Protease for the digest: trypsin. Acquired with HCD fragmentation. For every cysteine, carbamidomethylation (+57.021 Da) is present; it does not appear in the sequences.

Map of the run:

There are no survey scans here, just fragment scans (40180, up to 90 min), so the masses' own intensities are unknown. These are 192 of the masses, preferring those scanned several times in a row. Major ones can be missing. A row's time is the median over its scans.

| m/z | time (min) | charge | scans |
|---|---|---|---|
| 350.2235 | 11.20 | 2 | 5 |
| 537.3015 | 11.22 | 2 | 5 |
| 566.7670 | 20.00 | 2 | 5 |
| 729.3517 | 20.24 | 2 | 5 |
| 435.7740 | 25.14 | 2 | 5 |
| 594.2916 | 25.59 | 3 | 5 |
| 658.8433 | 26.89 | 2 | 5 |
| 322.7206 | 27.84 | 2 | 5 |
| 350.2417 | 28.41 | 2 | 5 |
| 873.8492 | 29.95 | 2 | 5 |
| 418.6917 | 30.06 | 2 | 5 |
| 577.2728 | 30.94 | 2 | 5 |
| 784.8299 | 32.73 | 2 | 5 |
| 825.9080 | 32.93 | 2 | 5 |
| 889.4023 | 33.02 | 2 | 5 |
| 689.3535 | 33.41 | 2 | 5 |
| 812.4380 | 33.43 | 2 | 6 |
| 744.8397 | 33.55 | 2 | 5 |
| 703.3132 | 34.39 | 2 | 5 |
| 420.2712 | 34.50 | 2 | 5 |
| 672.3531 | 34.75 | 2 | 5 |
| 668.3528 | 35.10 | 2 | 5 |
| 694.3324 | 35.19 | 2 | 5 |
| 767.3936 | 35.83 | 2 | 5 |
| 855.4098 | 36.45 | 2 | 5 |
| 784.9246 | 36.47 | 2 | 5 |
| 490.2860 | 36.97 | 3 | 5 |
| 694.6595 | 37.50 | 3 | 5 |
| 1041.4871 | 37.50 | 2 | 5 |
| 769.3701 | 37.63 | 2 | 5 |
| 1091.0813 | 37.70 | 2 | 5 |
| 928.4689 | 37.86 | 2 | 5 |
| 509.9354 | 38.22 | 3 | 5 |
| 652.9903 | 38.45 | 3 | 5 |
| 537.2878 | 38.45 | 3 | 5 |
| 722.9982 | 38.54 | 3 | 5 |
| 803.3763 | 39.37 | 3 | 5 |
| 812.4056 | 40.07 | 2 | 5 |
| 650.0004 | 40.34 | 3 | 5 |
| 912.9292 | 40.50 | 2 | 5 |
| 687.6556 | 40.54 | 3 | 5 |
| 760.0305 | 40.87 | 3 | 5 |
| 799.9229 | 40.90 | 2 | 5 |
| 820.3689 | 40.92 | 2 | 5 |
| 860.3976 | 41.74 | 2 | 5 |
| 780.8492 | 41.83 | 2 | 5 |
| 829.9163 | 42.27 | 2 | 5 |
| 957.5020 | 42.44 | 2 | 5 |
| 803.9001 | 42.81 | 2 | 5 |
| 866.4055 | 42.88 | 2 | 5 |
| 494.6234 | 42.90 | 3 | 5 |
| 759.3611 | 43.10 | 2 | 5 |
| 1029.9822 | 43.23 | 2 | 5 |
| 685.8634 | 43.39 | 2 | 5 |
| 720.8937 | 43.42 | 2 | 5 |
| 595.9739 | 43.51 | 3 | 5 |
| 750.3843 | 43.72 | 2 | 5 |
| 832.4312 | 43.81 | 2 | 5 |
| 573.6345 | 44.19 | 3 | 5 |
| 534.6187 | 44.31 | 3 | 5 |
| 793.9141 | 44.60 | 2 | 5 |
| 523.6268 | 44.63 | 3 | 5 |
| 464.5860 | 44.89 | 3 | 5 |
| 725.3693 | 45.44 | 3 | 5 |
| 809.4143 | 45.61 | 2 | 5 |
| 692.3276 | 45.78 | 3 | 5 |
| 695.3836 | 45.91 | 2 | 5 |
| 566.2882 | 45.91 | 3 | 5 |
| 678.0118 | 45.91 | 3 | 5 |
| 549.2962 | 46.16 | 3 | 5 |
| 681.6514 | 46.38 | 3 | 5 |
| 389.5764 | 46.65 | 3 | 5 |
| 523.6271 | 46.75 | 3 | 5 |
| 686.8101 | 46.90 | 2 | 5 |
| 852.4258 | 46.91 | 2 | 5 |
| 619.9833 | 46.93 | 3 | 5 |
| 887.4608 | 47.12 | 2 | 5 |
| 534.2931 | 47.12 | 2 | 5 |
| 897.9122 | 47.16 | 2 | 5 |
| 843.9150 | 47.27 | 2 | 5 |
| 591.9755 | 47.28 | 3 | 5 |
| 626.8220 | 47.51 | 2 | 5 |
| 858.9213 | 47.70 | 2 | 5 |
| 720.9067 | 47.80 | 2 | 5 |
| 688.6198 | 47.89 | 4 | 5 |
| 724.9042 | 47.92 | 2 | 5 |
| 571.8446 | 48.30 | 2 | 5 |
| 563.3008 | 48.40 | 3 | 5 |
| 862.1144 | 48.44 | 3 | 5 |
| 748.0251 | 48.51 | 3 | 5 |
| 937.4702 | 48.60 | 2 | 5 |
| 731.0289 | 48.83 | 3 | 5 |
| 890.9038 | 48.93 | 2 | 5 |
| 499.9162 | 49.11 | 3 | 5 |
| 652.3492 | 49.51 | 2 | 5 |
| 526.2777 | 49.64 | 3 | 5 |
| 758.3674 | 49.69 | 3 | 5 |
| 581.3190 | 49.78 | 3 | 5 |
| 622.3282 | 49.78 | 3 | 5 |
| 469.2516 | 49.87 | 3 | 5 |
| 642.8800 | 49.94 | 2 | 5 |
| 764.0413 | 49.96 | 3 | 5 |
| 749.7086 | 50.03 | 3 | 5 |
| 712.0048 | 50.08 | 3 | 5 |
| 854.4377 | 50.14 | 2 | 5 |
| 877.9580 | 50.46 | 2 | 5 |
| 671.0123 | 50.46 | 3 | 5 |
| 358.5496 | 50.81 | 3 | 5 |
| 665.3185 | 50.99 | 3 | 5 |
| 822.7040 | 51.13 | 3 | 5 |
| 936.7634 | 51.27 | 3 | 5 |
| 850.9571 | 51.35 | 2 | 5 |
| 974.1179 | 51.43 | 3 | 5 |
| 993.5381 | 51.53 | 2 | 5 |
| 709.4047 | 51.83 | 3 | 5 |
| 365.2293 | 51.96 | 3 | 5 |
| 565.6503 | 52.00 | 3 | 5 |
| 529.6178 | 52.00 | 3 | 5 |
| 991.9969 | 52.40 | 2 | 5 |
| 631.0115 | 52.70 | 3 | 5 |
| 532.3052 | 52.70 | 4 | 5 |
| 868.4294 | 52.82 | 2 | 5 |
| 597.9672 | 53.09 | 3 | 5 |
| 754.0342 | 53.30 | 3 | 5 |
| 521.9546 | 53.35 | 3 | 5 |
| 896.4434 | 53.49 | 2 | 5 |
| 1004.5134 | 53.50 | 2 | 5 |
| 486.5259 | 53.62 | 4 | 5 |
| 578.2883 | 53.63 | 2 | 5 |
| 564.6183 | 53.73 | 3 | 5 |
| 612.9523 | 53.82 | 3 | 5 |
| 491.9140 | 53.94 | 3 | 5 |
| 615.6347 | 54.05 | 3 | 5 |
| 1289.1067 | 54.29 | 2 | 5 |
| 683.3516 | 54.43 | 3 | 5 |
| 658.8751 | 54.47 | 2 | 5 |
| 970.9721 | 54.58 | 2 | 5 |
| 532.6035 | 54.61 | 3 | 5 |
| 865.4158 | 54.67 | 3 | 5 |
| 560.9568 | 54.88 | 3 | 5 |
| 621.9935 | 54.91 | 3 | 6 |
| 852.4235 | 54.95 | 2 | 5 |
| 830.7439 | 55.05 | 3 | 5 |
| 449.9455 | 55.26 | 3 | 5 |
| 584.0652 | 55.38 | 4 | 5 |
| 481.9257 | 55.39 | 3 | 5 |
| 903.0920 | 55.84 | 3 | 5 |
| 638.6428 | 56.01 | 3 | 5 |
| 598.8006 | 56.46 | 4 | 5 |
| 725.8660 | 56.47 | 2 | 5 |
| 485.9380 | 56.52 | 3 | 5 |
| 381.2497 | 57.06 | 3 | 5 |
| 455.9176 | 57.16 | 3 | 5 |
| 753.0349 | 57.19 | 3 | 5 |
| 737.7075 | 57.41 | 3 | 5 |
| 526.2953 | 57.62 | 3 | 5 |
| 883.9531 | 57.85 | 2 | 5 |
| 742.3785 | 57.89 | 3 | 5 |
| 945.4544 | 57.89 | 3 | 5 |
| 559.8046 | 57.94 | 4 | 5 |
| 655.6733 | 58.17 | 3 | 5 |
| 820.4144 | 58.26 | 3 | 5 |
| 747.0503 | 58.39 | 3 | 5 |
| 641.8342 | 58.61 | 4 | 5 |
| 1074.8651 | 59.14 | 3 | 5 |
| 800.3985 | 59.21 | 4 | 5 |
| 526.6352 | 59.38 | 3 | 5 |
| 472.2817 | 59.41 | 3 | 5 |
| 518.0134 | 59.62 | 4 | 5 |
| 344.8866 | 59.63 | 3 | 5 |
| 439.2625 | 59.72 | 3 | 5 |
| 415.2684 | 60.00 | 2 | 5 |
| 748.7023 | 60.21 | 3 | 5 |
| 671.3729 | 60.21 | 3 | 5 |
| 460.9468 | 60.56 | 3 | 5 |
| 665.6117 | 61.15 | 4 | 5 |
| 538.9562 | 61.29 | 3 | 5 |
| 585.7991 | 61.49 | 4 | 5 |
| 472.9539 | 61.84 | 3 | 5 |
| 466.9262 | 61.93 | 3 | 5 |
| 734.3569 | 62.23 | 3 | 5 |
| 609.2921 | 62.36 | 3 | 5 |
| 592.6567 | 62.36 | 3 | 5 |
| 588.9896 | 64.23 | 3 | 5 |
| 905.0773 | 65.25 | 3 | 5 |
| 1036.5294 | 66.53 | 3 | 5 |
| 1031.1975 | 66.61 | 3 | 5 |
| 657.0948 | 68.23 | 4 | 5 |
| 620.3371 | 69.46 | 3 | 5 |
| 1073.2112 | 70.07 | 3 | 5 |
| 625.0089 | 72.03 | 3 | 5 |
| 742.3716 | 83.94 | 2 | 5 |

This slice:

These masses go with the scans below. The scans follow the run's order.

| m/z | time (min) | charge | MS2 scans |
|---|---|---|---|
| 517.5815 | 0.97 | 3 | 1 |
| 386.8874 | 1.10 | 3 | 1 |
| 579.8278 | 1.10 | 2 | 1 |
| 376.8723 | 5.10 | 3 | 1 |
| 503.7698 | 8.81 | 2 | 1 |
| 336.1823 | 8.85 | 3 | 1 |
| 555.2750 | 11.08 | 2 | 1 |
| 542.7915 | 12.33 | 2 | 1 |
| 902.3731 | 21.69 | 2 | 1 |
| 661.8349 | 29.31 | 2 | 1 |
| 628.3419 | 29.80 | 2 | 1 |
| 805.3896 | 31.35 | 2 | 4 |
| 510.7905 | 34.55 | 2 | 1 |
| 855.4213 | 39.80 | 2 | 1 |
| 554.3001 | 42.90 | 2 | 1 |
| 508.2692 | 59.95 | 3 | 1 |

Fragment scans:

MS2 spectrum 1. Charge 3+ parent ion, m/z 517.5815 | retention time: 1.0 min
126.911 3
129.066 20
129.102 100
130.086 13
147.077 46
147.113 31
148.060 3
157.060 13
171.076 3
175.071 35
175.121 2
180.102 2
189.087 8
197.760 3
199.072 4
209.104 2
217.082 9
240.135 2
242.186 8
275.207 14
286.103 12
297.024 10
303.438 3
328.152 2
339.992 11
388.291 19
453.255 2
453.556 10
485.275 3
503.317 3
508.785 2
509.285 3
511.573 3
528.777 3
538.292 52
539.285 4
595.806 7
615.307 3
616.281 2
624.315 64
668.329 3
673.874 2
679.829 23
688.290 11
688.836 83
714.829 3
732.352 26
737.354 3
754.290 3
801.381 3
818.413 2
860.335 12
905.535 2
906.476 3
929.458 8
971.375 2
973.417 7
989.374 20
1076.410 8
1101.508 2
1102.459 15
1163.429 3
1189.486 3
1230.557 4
Ion assignments: 147.113 [y1 +K], 275.207 [y2 +K], 388.291 [y3 +L], 503.317 [y4 +D], 538.292 [y9^2], 595.806 [y10^2 +D], 624.315 [y11^2 +G], 688.836 [y12^2 +E], 732.352 [y13^2 +S], 175.071 [b2 +SS], 129.102 [y1-H2O], 130.086 [y1-NH3], 615.307 [y11-H2O^2], 679.829 [y12-H2O^2], 157.060 [b2-H2O], 286.103 [b3-H2O], 147.077 [a2], 511.573 [parent-H2O^3], 189.087 [int SE-CO], 199.072 [int SE-H2O], 217.082 [int SE], 242.186 [int LK]
Likeliest peptide: SSEGDTRGEEDLKK (99%)

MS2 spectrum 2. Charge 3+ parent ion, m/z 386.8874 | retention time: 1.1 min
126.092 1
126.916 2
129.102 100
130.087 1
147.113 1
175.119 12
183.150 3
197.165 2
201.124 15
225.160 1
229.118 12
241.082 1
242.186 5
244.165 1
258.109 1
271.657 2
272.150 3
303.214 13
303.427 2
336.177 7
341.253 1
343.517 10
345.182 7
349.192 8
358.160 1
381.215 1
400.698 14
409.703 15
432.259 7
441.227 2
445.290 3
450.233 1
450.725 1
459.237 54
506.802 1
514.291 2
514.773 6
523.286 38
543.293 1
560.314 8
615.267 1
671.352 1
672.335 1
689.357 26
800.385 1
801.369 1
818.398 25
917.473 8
Ion assignments: 175.119 [y1 +R], 303.214 [y2 +K], 432.259 [y3 +E], 560.314 [y4 +Q], 689.357 [y5 +E], 345.182 [y5^2], 818.398 [y6 +E], 409.703 [y6^2], 917.473 [y7 +V], 459.237 [y7^2], 523.286 [y8^2 +K], 349.192 [y8^3], 242.186 [b2 +LK], 341.253 [b3 +V], 543.293 [y4-NH3], 271.657 [y4-H2O^2], 272.150 [y4-NH3^2], 671.352 [y5-H2O], 672.335 [y5-NH3], 336.177 [y5-H2O^2], 800.385 [y6-H2O], 801.369 [y6-NH3], 400.698 [y6-H2O^2], 450.233 [y7-H2O^2], 450.725 [y7-NH3^2], 514.773 [y8-NH3^2], 225.160 [b2-NH3], 381.215 [parent-NH3^3], 201.124 [int VE-CO], 229.118 [int VE], 258.109 [int EQ], 358.160 [int VEE]
Likeliest peptide: LKVEEQEKR (99%)

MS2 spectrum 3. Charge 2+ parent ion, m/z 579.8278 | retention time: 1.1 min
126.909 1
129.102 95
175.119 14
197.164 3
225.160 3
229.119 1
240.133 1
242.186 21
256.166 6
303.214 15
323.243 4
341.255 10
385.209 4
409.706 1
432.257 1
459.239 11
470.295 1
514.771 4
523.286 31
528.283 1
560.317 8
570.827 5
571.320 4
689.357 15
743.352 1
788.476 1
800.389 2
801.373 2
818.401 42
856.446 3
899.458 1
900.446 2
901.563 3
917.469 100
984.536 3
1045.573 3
Same neutral mass as scan 2, in a different charge state and at about the same time. Shared peaks include that scan's y3, y4, y5, y6, y6^2, y7, y7^2 and y8^2.
Ion assignments: 175.119 [y1 +R], 303.214 [y2 +K], 432.257 [y3 +E], 560.317 [y4 +Q], 689.357 [y5 +E], 818.401 [y6 +E], 409.706 [y6^2], 917.469 [y7 +V], 459.239 [y7^2], 1045.573 [y8 +K], 523.286 [y8^2], 242.186 [b2 +LK], 341.255 [b3 +V], 470.295 [b4 +E], 856.446 [b7 +EQE], 984.536 [b8 +K], 800.389 [y6-H2O], 801.373 [y6-NH3], 899.458 [y7-H2O], 900.446 [y7-NH3], 514.771 [y8-NH3^2], 225.160 [b2-NH3], 323.243 [b3-H2O], 570.827 [parent-H2O^2], 571.320 [parent-NH3^2], 229.119 [int VE]
Likeliest peptide: LKVEEQEKR (99%)

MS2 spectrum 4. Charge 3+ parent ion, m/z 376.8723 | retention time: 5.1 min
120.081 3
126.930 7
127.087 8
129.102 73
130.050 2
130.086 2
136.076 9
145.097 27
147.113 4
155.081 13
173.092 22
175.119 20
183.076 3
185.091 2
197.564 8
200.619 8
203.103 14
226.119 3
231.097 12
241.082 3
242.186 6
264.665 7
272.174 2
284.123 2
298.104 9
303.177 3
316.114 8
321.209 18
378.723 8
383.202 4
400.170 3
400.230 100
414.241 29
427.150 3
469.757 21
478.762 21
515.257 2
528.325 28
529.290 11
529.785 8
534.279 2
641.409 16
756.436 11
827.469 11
Ion assignments: 175.119 [y1 +R], 303.177 [y2 +Q], 400.230 [y3 +P], 200.619 [y3^2], 528.325 [y4 +K], 264.665 [y4^2], 641.409 [y5 +L], 321.209 [y5^2], 756.436 [y6 +D], 378.723 [y6^2], 827.469 [y7 +A], 414.241 [y7^2], 478.762 [y8^2 +E], 529.290 [y9^2 +T], 173.092 [b2 +AT], 383.202 [y3-NH3], 469.757 [y8-H2O^2], 155.081 [b2-H2O], 284.123 [b3-H2O], 145.097 [a2], 203.103 [int TE-CO], 226.119 [int PQ], 231.097 [int TE], 242.186 [int LK], 298.104 [int EAD-H2O], 316.114 [int EAD]
Likeliest peptide: ATEADLKPQR (99%)

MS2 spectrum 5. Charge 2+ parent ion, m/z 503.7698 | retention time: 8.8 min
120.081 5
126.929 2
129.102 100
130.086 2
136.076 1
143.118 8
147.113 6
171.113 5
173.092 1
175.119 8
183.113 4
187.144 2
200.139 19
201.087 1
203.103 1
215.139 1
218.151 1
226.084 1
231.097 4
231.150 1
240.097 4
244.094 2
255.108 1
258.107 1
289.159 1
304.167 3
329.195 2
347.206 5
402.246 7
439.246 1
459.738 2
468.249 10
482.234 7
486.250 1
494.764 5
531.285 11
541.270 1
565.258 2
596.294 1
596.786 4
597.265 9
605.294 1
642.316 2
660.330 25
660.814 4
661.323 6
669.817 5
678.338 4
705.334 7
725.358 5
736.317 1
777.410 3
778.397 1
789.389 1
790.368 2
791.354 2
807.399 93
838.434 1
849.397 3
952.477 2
Ion assignments: 175.119 [y1 +R], 289.159 [y2 +N], 402.246 [y3 +L], 531.285 [y4 +E], 660.330 [y5 +E], 807.399 [y6 +F], 468.249 [y7^2 +K], 200.139 [b2 +AK], 347.206 [b3 +F], 605.294 [b5 +EE], 642.316 [y5-H2O], 789.389 [y6-H2O], 790.368 [y6-NH3], 459.738 [y7-NH3^2], 183.113 [b2-NH3], 329.195 [b3-H2O], 494.764 [parent-H2O^2], 120.081 [imm F]
Likeliest peptide: AKFEELNR (99%)

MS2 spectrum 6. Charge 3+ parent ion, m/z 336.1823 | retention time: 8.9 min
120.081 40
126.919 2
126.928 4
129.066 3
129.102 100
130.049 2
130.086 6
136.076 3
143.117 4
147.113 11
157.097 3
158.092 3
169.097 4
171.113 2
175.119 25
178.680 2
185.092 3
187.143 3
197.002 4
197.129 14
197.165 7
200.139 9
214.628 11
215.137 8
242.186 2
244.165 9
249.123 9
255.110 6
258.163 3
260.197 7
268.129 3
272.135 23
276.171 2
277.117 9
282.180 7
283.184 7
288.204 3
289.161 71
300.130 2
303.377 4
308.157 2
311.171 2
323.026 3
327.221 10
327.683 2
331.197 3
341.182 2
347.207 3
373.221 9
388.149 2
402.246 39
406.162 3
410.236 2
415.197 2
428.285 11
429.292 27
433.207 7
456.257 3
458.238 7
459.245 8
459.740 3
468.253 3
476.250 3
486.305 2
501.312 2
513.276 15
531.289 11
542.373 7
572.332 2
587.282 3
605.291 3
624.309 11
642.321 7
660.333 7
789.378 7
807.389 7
Same neutral mass as scan 5, in a different charge state and at about the same time. Shared peaks include that scan's b3, b5, y1, y2, y3, y4, y5 and y7^2.
Ion assignments: 175.119 [y1 +R], 289.161 [y2 +N], 402.246 [y3 +L], 531.289 [y4 +E], 660.333 [y5 +E], 468.253 [y7^2 +KF], 200.139 [b2 +AK], 347.207 [b3 +F], 476.250 [b4 +E], 605.291 [b5 +E], 158.092 [y1-NH3], 272.135 [y2-NH3], 513.276 [y4-H2O], 642.321 [y5-H2O], 459.245 [y7-H2O^2], 459.740 [y7-NH3^2], 458.238 [b4-H2O], 587.282 [b5-H2O], 249.123 [int FE-CO], 276.171 [int KF], 277.117 [int FE], 388.149 [int FEE-H2O], 406.162 [int FEE], 120.081 [imm F]
Likeliest peptide: AKFEELNR (99%)

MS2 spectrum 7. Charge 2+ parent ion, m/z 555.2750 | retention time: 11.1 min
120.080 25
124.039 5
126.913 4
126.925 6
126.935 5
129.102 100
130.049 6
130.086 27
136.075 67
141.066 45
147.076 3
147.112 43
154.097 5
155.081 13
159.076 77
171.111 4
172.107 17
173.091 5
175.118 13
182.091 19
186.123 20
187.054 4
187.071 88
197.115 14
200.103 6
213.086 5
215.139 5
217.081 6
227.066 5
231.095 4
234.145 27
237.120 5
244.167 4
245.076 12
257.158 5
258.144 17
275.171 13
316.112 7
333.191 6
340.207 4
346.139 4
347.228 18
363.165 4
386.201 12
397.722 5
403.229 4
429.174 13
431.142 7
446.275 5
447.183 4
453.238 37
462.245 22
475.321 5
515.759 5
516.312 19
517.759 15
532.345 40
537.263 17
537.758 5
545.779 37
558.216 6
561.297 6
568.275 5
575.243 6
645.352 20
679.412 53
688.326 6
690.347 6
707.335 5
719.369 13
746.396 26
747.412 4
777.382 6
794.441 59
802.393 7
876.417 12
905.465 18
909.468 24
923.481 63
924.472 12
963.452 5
Ion assignments: 147.112 [y1 +K], 234.145 [y2 +S], 347.228 [y3 +I], 475.321 [y4 +K], 532.345 [y5 +G], 679.412 [y6 +F], 340.207 [y6^2], 794.441 [y7 +D], 397.722 [y7^2], 923.481 [y8 +E], 462.245 [y8^2], 187.071 [b2 +GE], 316.112 [b3 +E], 431.142 [b4 +D], 876.417 [b8], 963.452 [b9 +S], 129.102 [y1-H2O], 130.086 [y1-NH3], 905.465 [y8-H2O], 453.238 [y8-H2O^2], 517.759 [y9-H2O^2], 159.076 [a2], 186.123 [int GK], 217.081 [int ED-CO], 227.066 [int ED-H2O], 245.076 [int ED], 333.191 [int FGK], 446.275 [int FGKI], 120.080 [imm F]
Likeliest peptide: GEEDFGKISK (99%)

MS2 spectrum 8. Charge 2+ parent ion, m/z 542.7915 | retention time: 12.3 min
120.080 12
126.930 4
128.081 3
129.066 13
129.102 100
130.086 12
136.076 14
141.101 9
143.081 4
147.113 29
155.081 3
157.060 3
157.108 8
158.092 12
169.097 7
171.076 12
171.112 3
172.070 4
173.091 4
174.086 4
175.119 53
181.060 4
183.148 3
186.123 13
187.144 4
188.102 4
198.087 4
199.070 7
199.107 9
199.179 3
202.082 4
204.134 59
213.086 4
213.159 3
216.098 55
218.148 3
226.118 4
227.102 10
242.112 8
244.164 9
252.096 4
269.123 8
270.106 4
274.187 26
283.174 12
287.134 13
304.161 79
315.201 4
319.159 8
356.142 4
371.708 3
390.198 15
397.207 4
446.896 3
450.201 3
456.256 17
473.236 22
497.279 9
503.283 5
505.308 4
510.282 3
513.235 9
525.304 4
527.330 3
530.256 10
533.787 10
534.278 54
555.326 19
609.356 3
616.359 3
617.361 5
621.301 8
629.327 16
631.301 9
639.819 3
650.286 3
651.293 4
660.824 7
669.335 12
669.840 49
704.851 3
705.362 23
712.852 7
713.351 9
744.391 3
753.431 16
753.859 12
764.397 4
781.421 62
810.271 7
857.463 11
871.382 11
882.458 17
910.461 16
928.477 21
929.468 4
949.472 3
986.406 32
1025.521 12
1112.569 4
Ion assignments: 175.119 [y1 +R], 304.161 [y2 +E], 530.256 [y4 +PE], 629.327 [y5 +V], 928.477 [y8 +GLE], 456.256 [b4], 555.326 [b5 +V], 781.421 [b7 +PE], 910.461 [b8 +E], 157.108 [y1-H2O], 158.092 [y1-NH3], 287.134 [y2-NH3], 513.235 [y4-NH3], 764.397 [b7-NH3], 527.330 [a5], 533.787 [parent-H2O^2], 534.278 [parent-NH3^2]
Likeliest peptide: RGLEVPEER (70%)

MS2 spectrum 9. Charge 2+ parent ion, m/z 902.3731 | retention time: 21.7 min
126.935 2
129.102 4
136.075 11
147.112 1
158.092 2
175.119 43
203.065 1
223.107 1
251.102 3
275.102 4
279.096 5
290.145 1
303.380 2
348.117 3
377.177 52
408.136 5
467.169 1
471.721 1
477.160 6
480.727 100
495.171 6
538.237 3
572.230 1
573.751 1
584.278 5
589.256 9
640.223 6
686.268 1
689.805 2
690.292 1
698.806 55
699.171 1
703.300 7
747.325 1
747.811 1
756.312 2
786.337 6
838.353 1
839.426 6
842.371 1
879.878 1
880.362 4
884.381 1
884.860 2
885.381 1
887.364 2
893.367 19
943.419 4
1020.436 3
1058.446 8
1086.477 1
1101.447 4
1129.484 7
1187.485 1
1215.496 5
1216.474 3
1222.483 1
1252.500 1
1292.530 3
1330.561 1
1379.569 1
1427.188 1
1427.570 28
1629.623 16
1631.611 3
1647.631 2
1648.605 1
Ion assignments: 175.119 [y1 +R], 290.145 [y2 +D], 377.177 [y3 +S], 589.256 [y5 +PD], 703.300 [y6 +N], 480.727 [y8^2 +TR], 538.237 [y9^2 +D], 698.806 [y12^2 +SYA], 756.312 [y13^2 +D], 408.136 [b3 +[Acetyl]-SYD], 495.171 [b4 +S], 1101.447 [b9], 1215.496 [b10 +N], 1427.570 [b12 +PD], 1629.623 [b14 +SD], 158.092 [y1-NH3], 572.230 [y5-NH3], 686.268 [y6-NH3], 842.371 [y7-NH3], 943.419 [y8-NH3], 471.721 [y8-H2O^2], 1058.446 [y9-NH3], 1129.484 [y10-NH3], 1379.569 [y12-NH3], 689.805 [y12-H2O^2], 690.292 [y12-NH3^2], 747.811 [y13-NH3^2], 275.102 [b2-H2O], 477.160 [b4-H2O], 640.223 [b5-H2O], 1187.485 [a10], 893.367 [parent-H2O^2], 203.065 [int DS], 223.107 [int SY-CO], 251.102 [int SY], 279.096 [int YD], 136.075 [imm Y]
Likeliest peptide: [Acetyl]-SYDSYADTRNPDSDR (99%)

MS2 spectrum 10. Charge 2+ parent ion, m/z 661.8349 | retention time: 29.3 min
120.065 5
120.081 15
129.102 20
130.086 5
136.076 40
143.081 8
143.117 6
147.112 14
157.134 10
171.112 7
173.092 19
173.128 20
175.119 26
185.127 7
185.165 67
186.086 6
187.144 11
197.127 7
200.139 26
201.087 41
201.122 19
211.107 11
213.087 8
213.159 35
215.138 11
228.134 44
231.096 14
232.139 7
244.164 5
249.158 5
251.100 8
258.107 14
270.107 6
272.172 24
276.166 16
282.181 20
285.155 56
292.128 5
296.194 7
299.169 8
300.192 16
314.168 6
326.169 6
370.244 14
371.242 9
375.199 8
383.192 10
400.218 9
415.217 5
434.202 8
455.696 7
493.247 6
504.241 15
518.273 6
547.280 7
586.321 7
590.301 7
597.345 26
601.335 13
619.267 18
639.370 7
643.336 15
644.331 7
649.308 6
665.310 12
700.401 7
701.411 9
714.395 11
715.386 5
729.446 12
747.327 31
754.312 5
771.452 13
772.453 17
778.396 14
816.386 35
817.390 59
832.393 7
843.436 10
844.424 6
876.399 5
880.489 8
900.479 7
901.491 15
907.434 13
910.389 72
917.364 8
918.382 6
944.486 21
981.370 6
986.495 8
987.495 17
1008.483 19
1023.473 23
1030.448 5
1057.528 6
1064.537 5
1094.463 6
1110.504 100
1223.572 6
Ion assignments: 175.119 [y1 +R], 375.199 [y3 +AE], 504.241 [y4 +E], 619.267 [y5 +D], 747.327 [y6 +Q], 910.389 [y7 +Y], 455.696 [y7^2], 1023.473 [y8 +L], 1110.504 [y9 +S], 213.159 [b2 +VL], 300.192 [b3 +S], 282.181 [b3-H2O], 185.165 [a2], 136.076 [imm Y]
Likeliest peptide: VLSLYQDEAER (99%)

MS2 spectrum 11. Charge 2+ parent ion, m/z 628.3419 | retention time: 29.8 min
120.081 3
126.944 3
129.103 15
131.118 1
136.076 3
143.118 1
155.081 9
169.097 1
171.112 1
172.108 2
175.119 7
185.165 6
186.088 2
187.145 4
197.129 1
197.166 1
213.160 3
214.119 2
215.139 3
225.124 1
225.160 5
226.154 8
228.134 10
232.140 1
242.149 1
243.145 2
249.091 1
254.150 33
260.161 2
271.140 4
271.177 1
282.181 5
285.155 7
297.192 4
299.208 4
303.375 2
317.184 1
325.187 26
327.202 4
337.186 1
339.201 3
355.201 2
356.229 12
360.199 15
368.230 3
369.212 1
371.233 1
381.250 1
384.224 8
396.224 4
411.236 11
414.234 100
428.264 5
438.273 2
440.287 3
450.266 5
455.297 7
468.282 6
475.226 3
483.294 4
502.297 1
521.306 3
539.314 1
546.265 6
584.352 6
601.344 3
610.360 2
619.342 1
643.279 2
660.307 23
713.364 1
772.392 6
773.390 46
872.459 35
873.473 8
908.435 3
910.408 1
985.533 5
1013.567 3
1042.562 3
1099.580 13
Ion assignments: 175.119 [y1 +R], 360.199 [y3 +GQ], 475.226 [y4 +D], 546.265 [y5 +A], 660.307 [y6 +N], 773.390 [y7 +I], 872.459 [y8 +V], 1042.562 [y10 +GL], 1099.580 [y11 +G], 214.119 [b3 +GVG], 271.140 [b4 +G], 384.224 [b5 +L], 483.294 [b6 +V], 643.279 [y6-NH3], 129.103 [a2], 243.145 [a4], 356.229 [a5], 455.297 [a6], 619.342 [parent-H2O^2], 228.134 [int GGL], 327.202 [int VIN], 440.287 [int LVIN]
Likeliest peptide: GVGGLVINADGQR (99%)

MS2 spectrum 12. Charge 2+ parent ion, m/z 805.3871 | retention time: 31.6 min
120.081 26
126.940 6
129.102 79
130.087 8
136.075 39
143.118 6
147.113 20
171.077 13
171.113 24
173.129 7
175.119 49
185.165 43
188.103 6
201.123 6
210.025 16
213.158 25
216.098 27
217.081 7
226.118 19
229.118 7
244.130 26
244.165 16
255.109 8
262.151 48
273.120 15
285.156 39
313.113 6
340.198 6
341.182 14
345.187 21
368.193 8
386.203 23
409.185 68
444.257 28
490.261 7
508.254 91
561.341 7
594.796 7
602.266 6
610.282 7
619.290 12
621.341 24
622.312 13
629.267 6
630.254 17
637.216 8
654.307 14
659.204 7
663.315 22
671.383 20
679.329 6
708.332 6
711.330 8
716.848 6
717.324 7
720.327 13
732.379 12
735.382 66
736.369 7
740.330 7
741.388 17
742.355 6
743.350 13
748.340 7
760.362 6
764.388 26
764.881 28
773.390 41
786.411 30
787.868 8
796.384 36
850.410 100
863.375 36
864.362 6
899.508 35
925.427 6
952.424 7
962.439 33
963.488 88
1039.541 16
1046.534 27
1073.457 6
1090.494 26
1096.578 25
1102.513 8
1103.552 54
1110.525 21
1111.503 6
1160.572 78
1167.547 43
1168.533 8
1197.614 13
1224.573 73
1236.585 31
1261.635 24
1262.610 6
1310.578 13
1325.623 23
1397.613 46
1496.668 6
Ion assignments: 175.119 [y1 +R], 262.151 [y2 +S], 409.185 [y3 +M[Oxidation]], 508.254 [y4 +V], 621.341 [y5 +I], 735.382 [y6 +N], 850.410 [y7 +D], 963.488 [y8 +L], 1110.525 [y9 +M[Oxidation]], 1167.547 [y10 +G], 1224.573 [y11 +G], 1325.623 [y12 +T], 663.315 [y12^2], 720.327 [y13^2 +N], 1496.668 [y14 +G], 171.113 [b2 +IG], 285.156 [b3 +N], 386.203 [b4 +T], 760.362 [b8], 1102.513 [b11 +DNI], 345.187 [y3-CH4SO], 444.257 [y4-CH4SO], 671.383 [y6-CH4SO], 786.411 [y7-CH4SO], 1046.534 [y9-CH4SO], 1103.552 [y10-CH4SO], 1160.572 [y11-CH4SO], 654.307 [y12-H2O^2], 711.330 [y13-H2O^2], 740.330 [y14-NH3^2], 368.193 [b4-H2O], 629.267 [b7-H2O], 630.254 [b7-NH3], 742.355 [b8-H2O], 143.118 [a2], 773.390 [parent-CH4SO^2], 796.384 [parent-H2O^2], 185.165 [int IV-CO], 188.103 [int NT-CO], 201.123 [int LD-CO], 213.158 [int IV], 216.098 [int NT], 229.118 [int LD], 255.109 [int GNT-H2O], 273.120 [int GNT]
Likeliest peptide: IGNTGGM[Oxidation]LDNIVM[Oxidation]SR (99%)

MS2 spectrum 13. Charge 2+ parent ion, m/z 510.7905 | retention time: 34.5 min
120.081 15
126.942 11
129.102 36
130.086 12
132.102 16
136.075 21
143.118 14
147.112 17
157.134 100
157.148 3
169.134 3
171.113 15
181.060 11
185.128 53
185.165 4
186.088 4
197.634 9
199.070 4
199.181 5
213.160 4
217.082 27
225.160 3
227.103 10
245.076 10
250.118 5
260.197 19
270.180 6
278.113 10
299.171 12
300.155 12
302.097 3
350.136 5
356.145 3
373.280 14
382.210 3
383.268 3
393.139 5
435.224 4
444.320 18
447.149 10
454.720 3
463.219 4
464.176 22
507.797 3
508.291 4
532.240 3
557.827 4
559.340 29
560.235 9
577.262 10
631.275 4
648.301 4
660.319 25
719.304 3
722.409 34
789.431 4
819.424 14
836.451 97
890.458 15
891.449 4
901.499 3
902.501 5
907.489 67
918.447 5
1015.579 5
Ion assignments: 147.112 [y1 +K], 260.197 [y2 +L], 373.280 [y3 +L], 444.320 [y4 +A], 559.340 [y5 +D], 722.409 [y6 +Y], 836.451 [y7 +N], 907.489 [y8 +A], 185.128 [b2 +LA], 299.171 [b3 +N], 577.262 [b5 +YD], 648.301 [b6 +A], 129.102 [y1-H2O], 130.086 [y1-NH3], 819.424 [y7-NH3], 890.458 [y8-NH3], 560.235 [b5-NH3], 631.275 [b6-NH3], 157.134 [a2], 186.088 [int AN], 250.118 [int NY-CO], 278.113 [int NY], 300.155 [int DAL], 350.136 [int YDA], 393.139 [int NYD], 463.219 [int YDAL], 464.176 [int ANYD], 136.075 [imm Y]
Likeliest peptide: LANYDALLK (99%)

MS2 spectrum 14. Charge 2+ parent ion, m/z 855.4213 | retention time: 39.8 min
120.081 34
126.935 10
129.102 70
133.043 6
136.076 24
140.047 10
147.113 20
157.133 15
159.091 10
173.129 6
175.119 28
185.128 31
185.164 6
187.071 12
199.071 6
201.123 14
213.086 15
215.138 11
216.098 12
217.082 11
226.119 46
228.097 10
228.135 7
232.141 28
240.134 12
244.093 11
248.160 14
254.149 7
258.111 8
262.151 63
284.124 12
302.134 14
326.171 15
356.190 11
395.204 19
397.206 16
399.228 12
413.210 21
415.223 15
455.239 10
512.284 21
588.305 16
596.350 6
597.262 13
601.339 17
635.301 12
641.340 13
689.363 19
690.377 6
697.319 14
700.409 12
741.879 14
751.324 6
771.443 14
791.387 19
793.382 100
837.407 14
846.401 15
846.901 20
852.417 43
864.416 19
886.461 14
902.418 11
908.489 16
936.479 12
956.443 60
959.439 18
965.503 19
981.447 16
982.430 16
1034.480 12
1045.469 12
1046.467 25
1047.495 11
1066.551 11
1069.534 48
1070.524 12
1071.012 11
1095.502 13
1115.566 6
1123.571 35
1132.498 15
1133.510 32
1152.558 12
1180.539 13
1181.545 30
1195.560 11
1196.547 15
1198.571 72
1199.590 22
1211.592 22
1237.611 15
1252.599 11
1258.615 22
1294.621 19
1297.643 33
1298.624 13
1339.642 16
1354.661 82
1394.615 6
Ion assignments: 175.119 [y1 +R], 262.151 [y2 +S], 597.262 [y5 +GYD], 793.382 [y7 +PV], 956.443 [y8 +Y], 1069.534 [y9 +L], 1198.571 [y10 +E], 1297.643 [y11 +V], 1354.661 [y12 +G], 741.879 [y13^2 +K], 228.097 [b2 +[Acetyl]-AN], 356.190 [b3 +K], 413.210 [b4 +G], 512.284 [b5 +V], 1181.545 [y10-NH3], 395.204 [b4-H2O], 254.149 [int PVG], 136.076 [imm Y]
Likeliest peptide: [Acetyl]-ANKGVELYPVGYDSR (90%)

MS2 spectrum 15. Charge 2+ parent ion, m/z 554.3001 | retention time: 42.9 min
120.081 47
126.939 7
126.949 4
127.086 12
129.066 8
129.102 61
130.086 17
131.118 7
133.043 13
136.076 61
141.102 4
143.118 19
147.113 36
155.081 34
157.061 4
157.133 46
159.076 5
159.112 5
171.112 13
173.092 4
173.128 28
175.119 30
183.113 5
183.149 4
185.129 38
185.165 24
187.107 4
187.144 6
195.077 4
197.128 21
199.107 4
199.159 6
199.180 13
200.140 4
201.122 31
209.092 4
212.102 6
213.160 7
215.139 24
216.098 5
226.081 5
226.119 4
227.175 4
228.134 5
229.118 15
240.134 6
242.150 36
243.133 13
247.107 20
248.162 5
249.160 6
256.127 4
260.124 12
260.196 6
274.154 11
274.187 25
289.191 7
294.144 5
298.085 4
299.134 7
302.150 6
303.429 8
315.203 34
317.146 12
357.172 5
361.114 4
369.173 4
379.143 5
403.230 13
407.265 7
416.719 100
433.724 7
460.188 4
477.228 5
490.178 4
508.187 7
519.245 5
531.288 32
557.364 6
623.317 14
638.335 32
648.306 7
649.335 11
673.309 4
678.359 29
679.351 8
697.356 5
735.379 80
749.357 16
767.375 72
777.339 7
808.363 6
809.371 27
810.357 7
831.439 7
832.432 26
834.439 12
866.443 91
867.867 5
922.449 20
Ion assignments: 147.113 [y1 +K], 260.196 [y2 +I], 407.265 [y3 +F], 638.335 [y5 +CA], 767.375 [y6 +E], 866.443 [y7 +V], 433.724 [y7^2], 129.066 [b2 +AG], 242.150 [b3 +I], 129.102 [y1-H2O], 130.086 [y1-NH3], 749.357 [y6-H2O], 379.143 [int CAF], 460.188 [int VECA], 508.187 [int ECAF], 120.081 [imm F], 133.043 [imm C(cam)]
Likeliest peptide: AGIVECAFIK (90%)

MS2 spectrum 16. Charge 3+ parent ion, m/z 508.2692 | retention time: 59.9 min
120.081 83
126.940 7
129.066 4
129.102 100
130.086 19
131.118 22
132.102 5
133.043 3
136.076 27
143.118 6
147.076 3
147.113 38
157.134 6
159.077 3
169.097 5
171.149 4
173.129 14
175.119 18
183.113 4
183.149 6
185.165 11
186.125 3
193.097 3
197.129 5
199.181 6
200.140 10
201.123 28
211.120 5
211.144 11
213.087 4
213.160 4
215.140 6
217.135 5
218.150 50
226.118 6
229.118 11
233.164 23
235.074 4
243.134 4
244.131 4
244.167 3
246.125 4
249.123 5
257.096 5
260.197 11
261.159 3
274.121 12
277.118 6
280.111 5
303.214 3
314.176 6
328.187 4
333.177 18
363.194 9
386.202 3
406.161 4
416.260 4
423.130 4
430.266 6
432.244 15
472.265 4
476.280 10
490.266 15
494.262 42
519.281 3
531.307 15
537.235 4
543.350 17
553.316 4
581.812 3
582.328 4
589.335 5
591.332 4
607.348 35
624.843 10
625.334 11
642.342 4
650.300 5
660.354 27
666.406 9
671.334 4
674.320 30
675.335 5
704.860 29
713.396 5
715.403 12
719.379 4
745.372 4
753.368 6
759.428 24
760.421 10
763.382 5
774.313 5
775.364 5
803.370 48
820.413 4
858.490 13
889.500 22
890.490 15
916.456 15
Ion assignments: 147.113 [y1 +K], 260.197 [y2 +I], 494.262 [y4 +SM[Oxidation]], 607.348 [y5 +L], 472.265 [b4], 674.320 [b6 +SD], 803.370 [b7 +E], 916.456 [b8 +L], 129.102 [y1-H2O], 130.086 [y1-NH3], 430.266 [y4-CH4SO], 543.350 [y5-CH4SO], 589.335 [y5-H2O], 211.120 [b2-NH3], 120.081 [imm F]
Likeliest peptide: ARPFSDELLSM[Oxidation]IK (95%)
Apparently also in the isolation window: ICFDKVVEVVDAK, 3+, precursor 507.94. Ions: 218.150 [y2], 274.121 [b2], 333.177 [y3], 432.244 [y4], 660.354 [y6], 759.428 [y7], 763.382 [b6], 858.490 [y8]

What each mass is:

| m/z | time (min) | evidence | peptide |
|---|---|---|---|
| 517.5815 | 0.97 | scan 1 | SSEGDTRGEEDLKK |
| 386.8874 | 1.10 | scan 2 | LKVEEQEKR |
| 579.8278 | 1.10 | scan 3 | LKVEEQEKR |
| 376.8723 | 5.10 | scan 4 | ATEADLKPQR |
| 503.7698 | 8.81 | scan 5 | AKFEELNR |
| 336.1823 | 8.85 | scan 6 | AKFEELNR |
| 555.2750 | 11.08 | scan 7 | GEEDFGKISK |
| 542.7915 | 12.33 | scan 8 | RGLEVPEER (uncertain) |
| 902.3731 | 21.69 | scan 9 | [Acetyl]-SYDSYADTRNPDSDR |
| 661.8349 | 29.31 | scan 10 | VLSLYQDEAER |
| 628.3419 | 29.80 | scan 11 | GVGGLVINADGQR |
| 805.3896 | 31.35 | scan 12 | IGNTGGM[Oxidation]LDNIVM[Oxidation]SR |
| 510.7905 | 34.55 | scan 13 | LANYDALLK |
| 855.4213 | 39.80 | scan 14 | [Acetyl]-ANKGVELYPVGYDSR |
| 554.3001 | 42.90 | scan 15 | AGIVECAFIK |
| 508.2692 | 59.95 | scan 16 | ARPFSDELLSM[Oxidation]IK |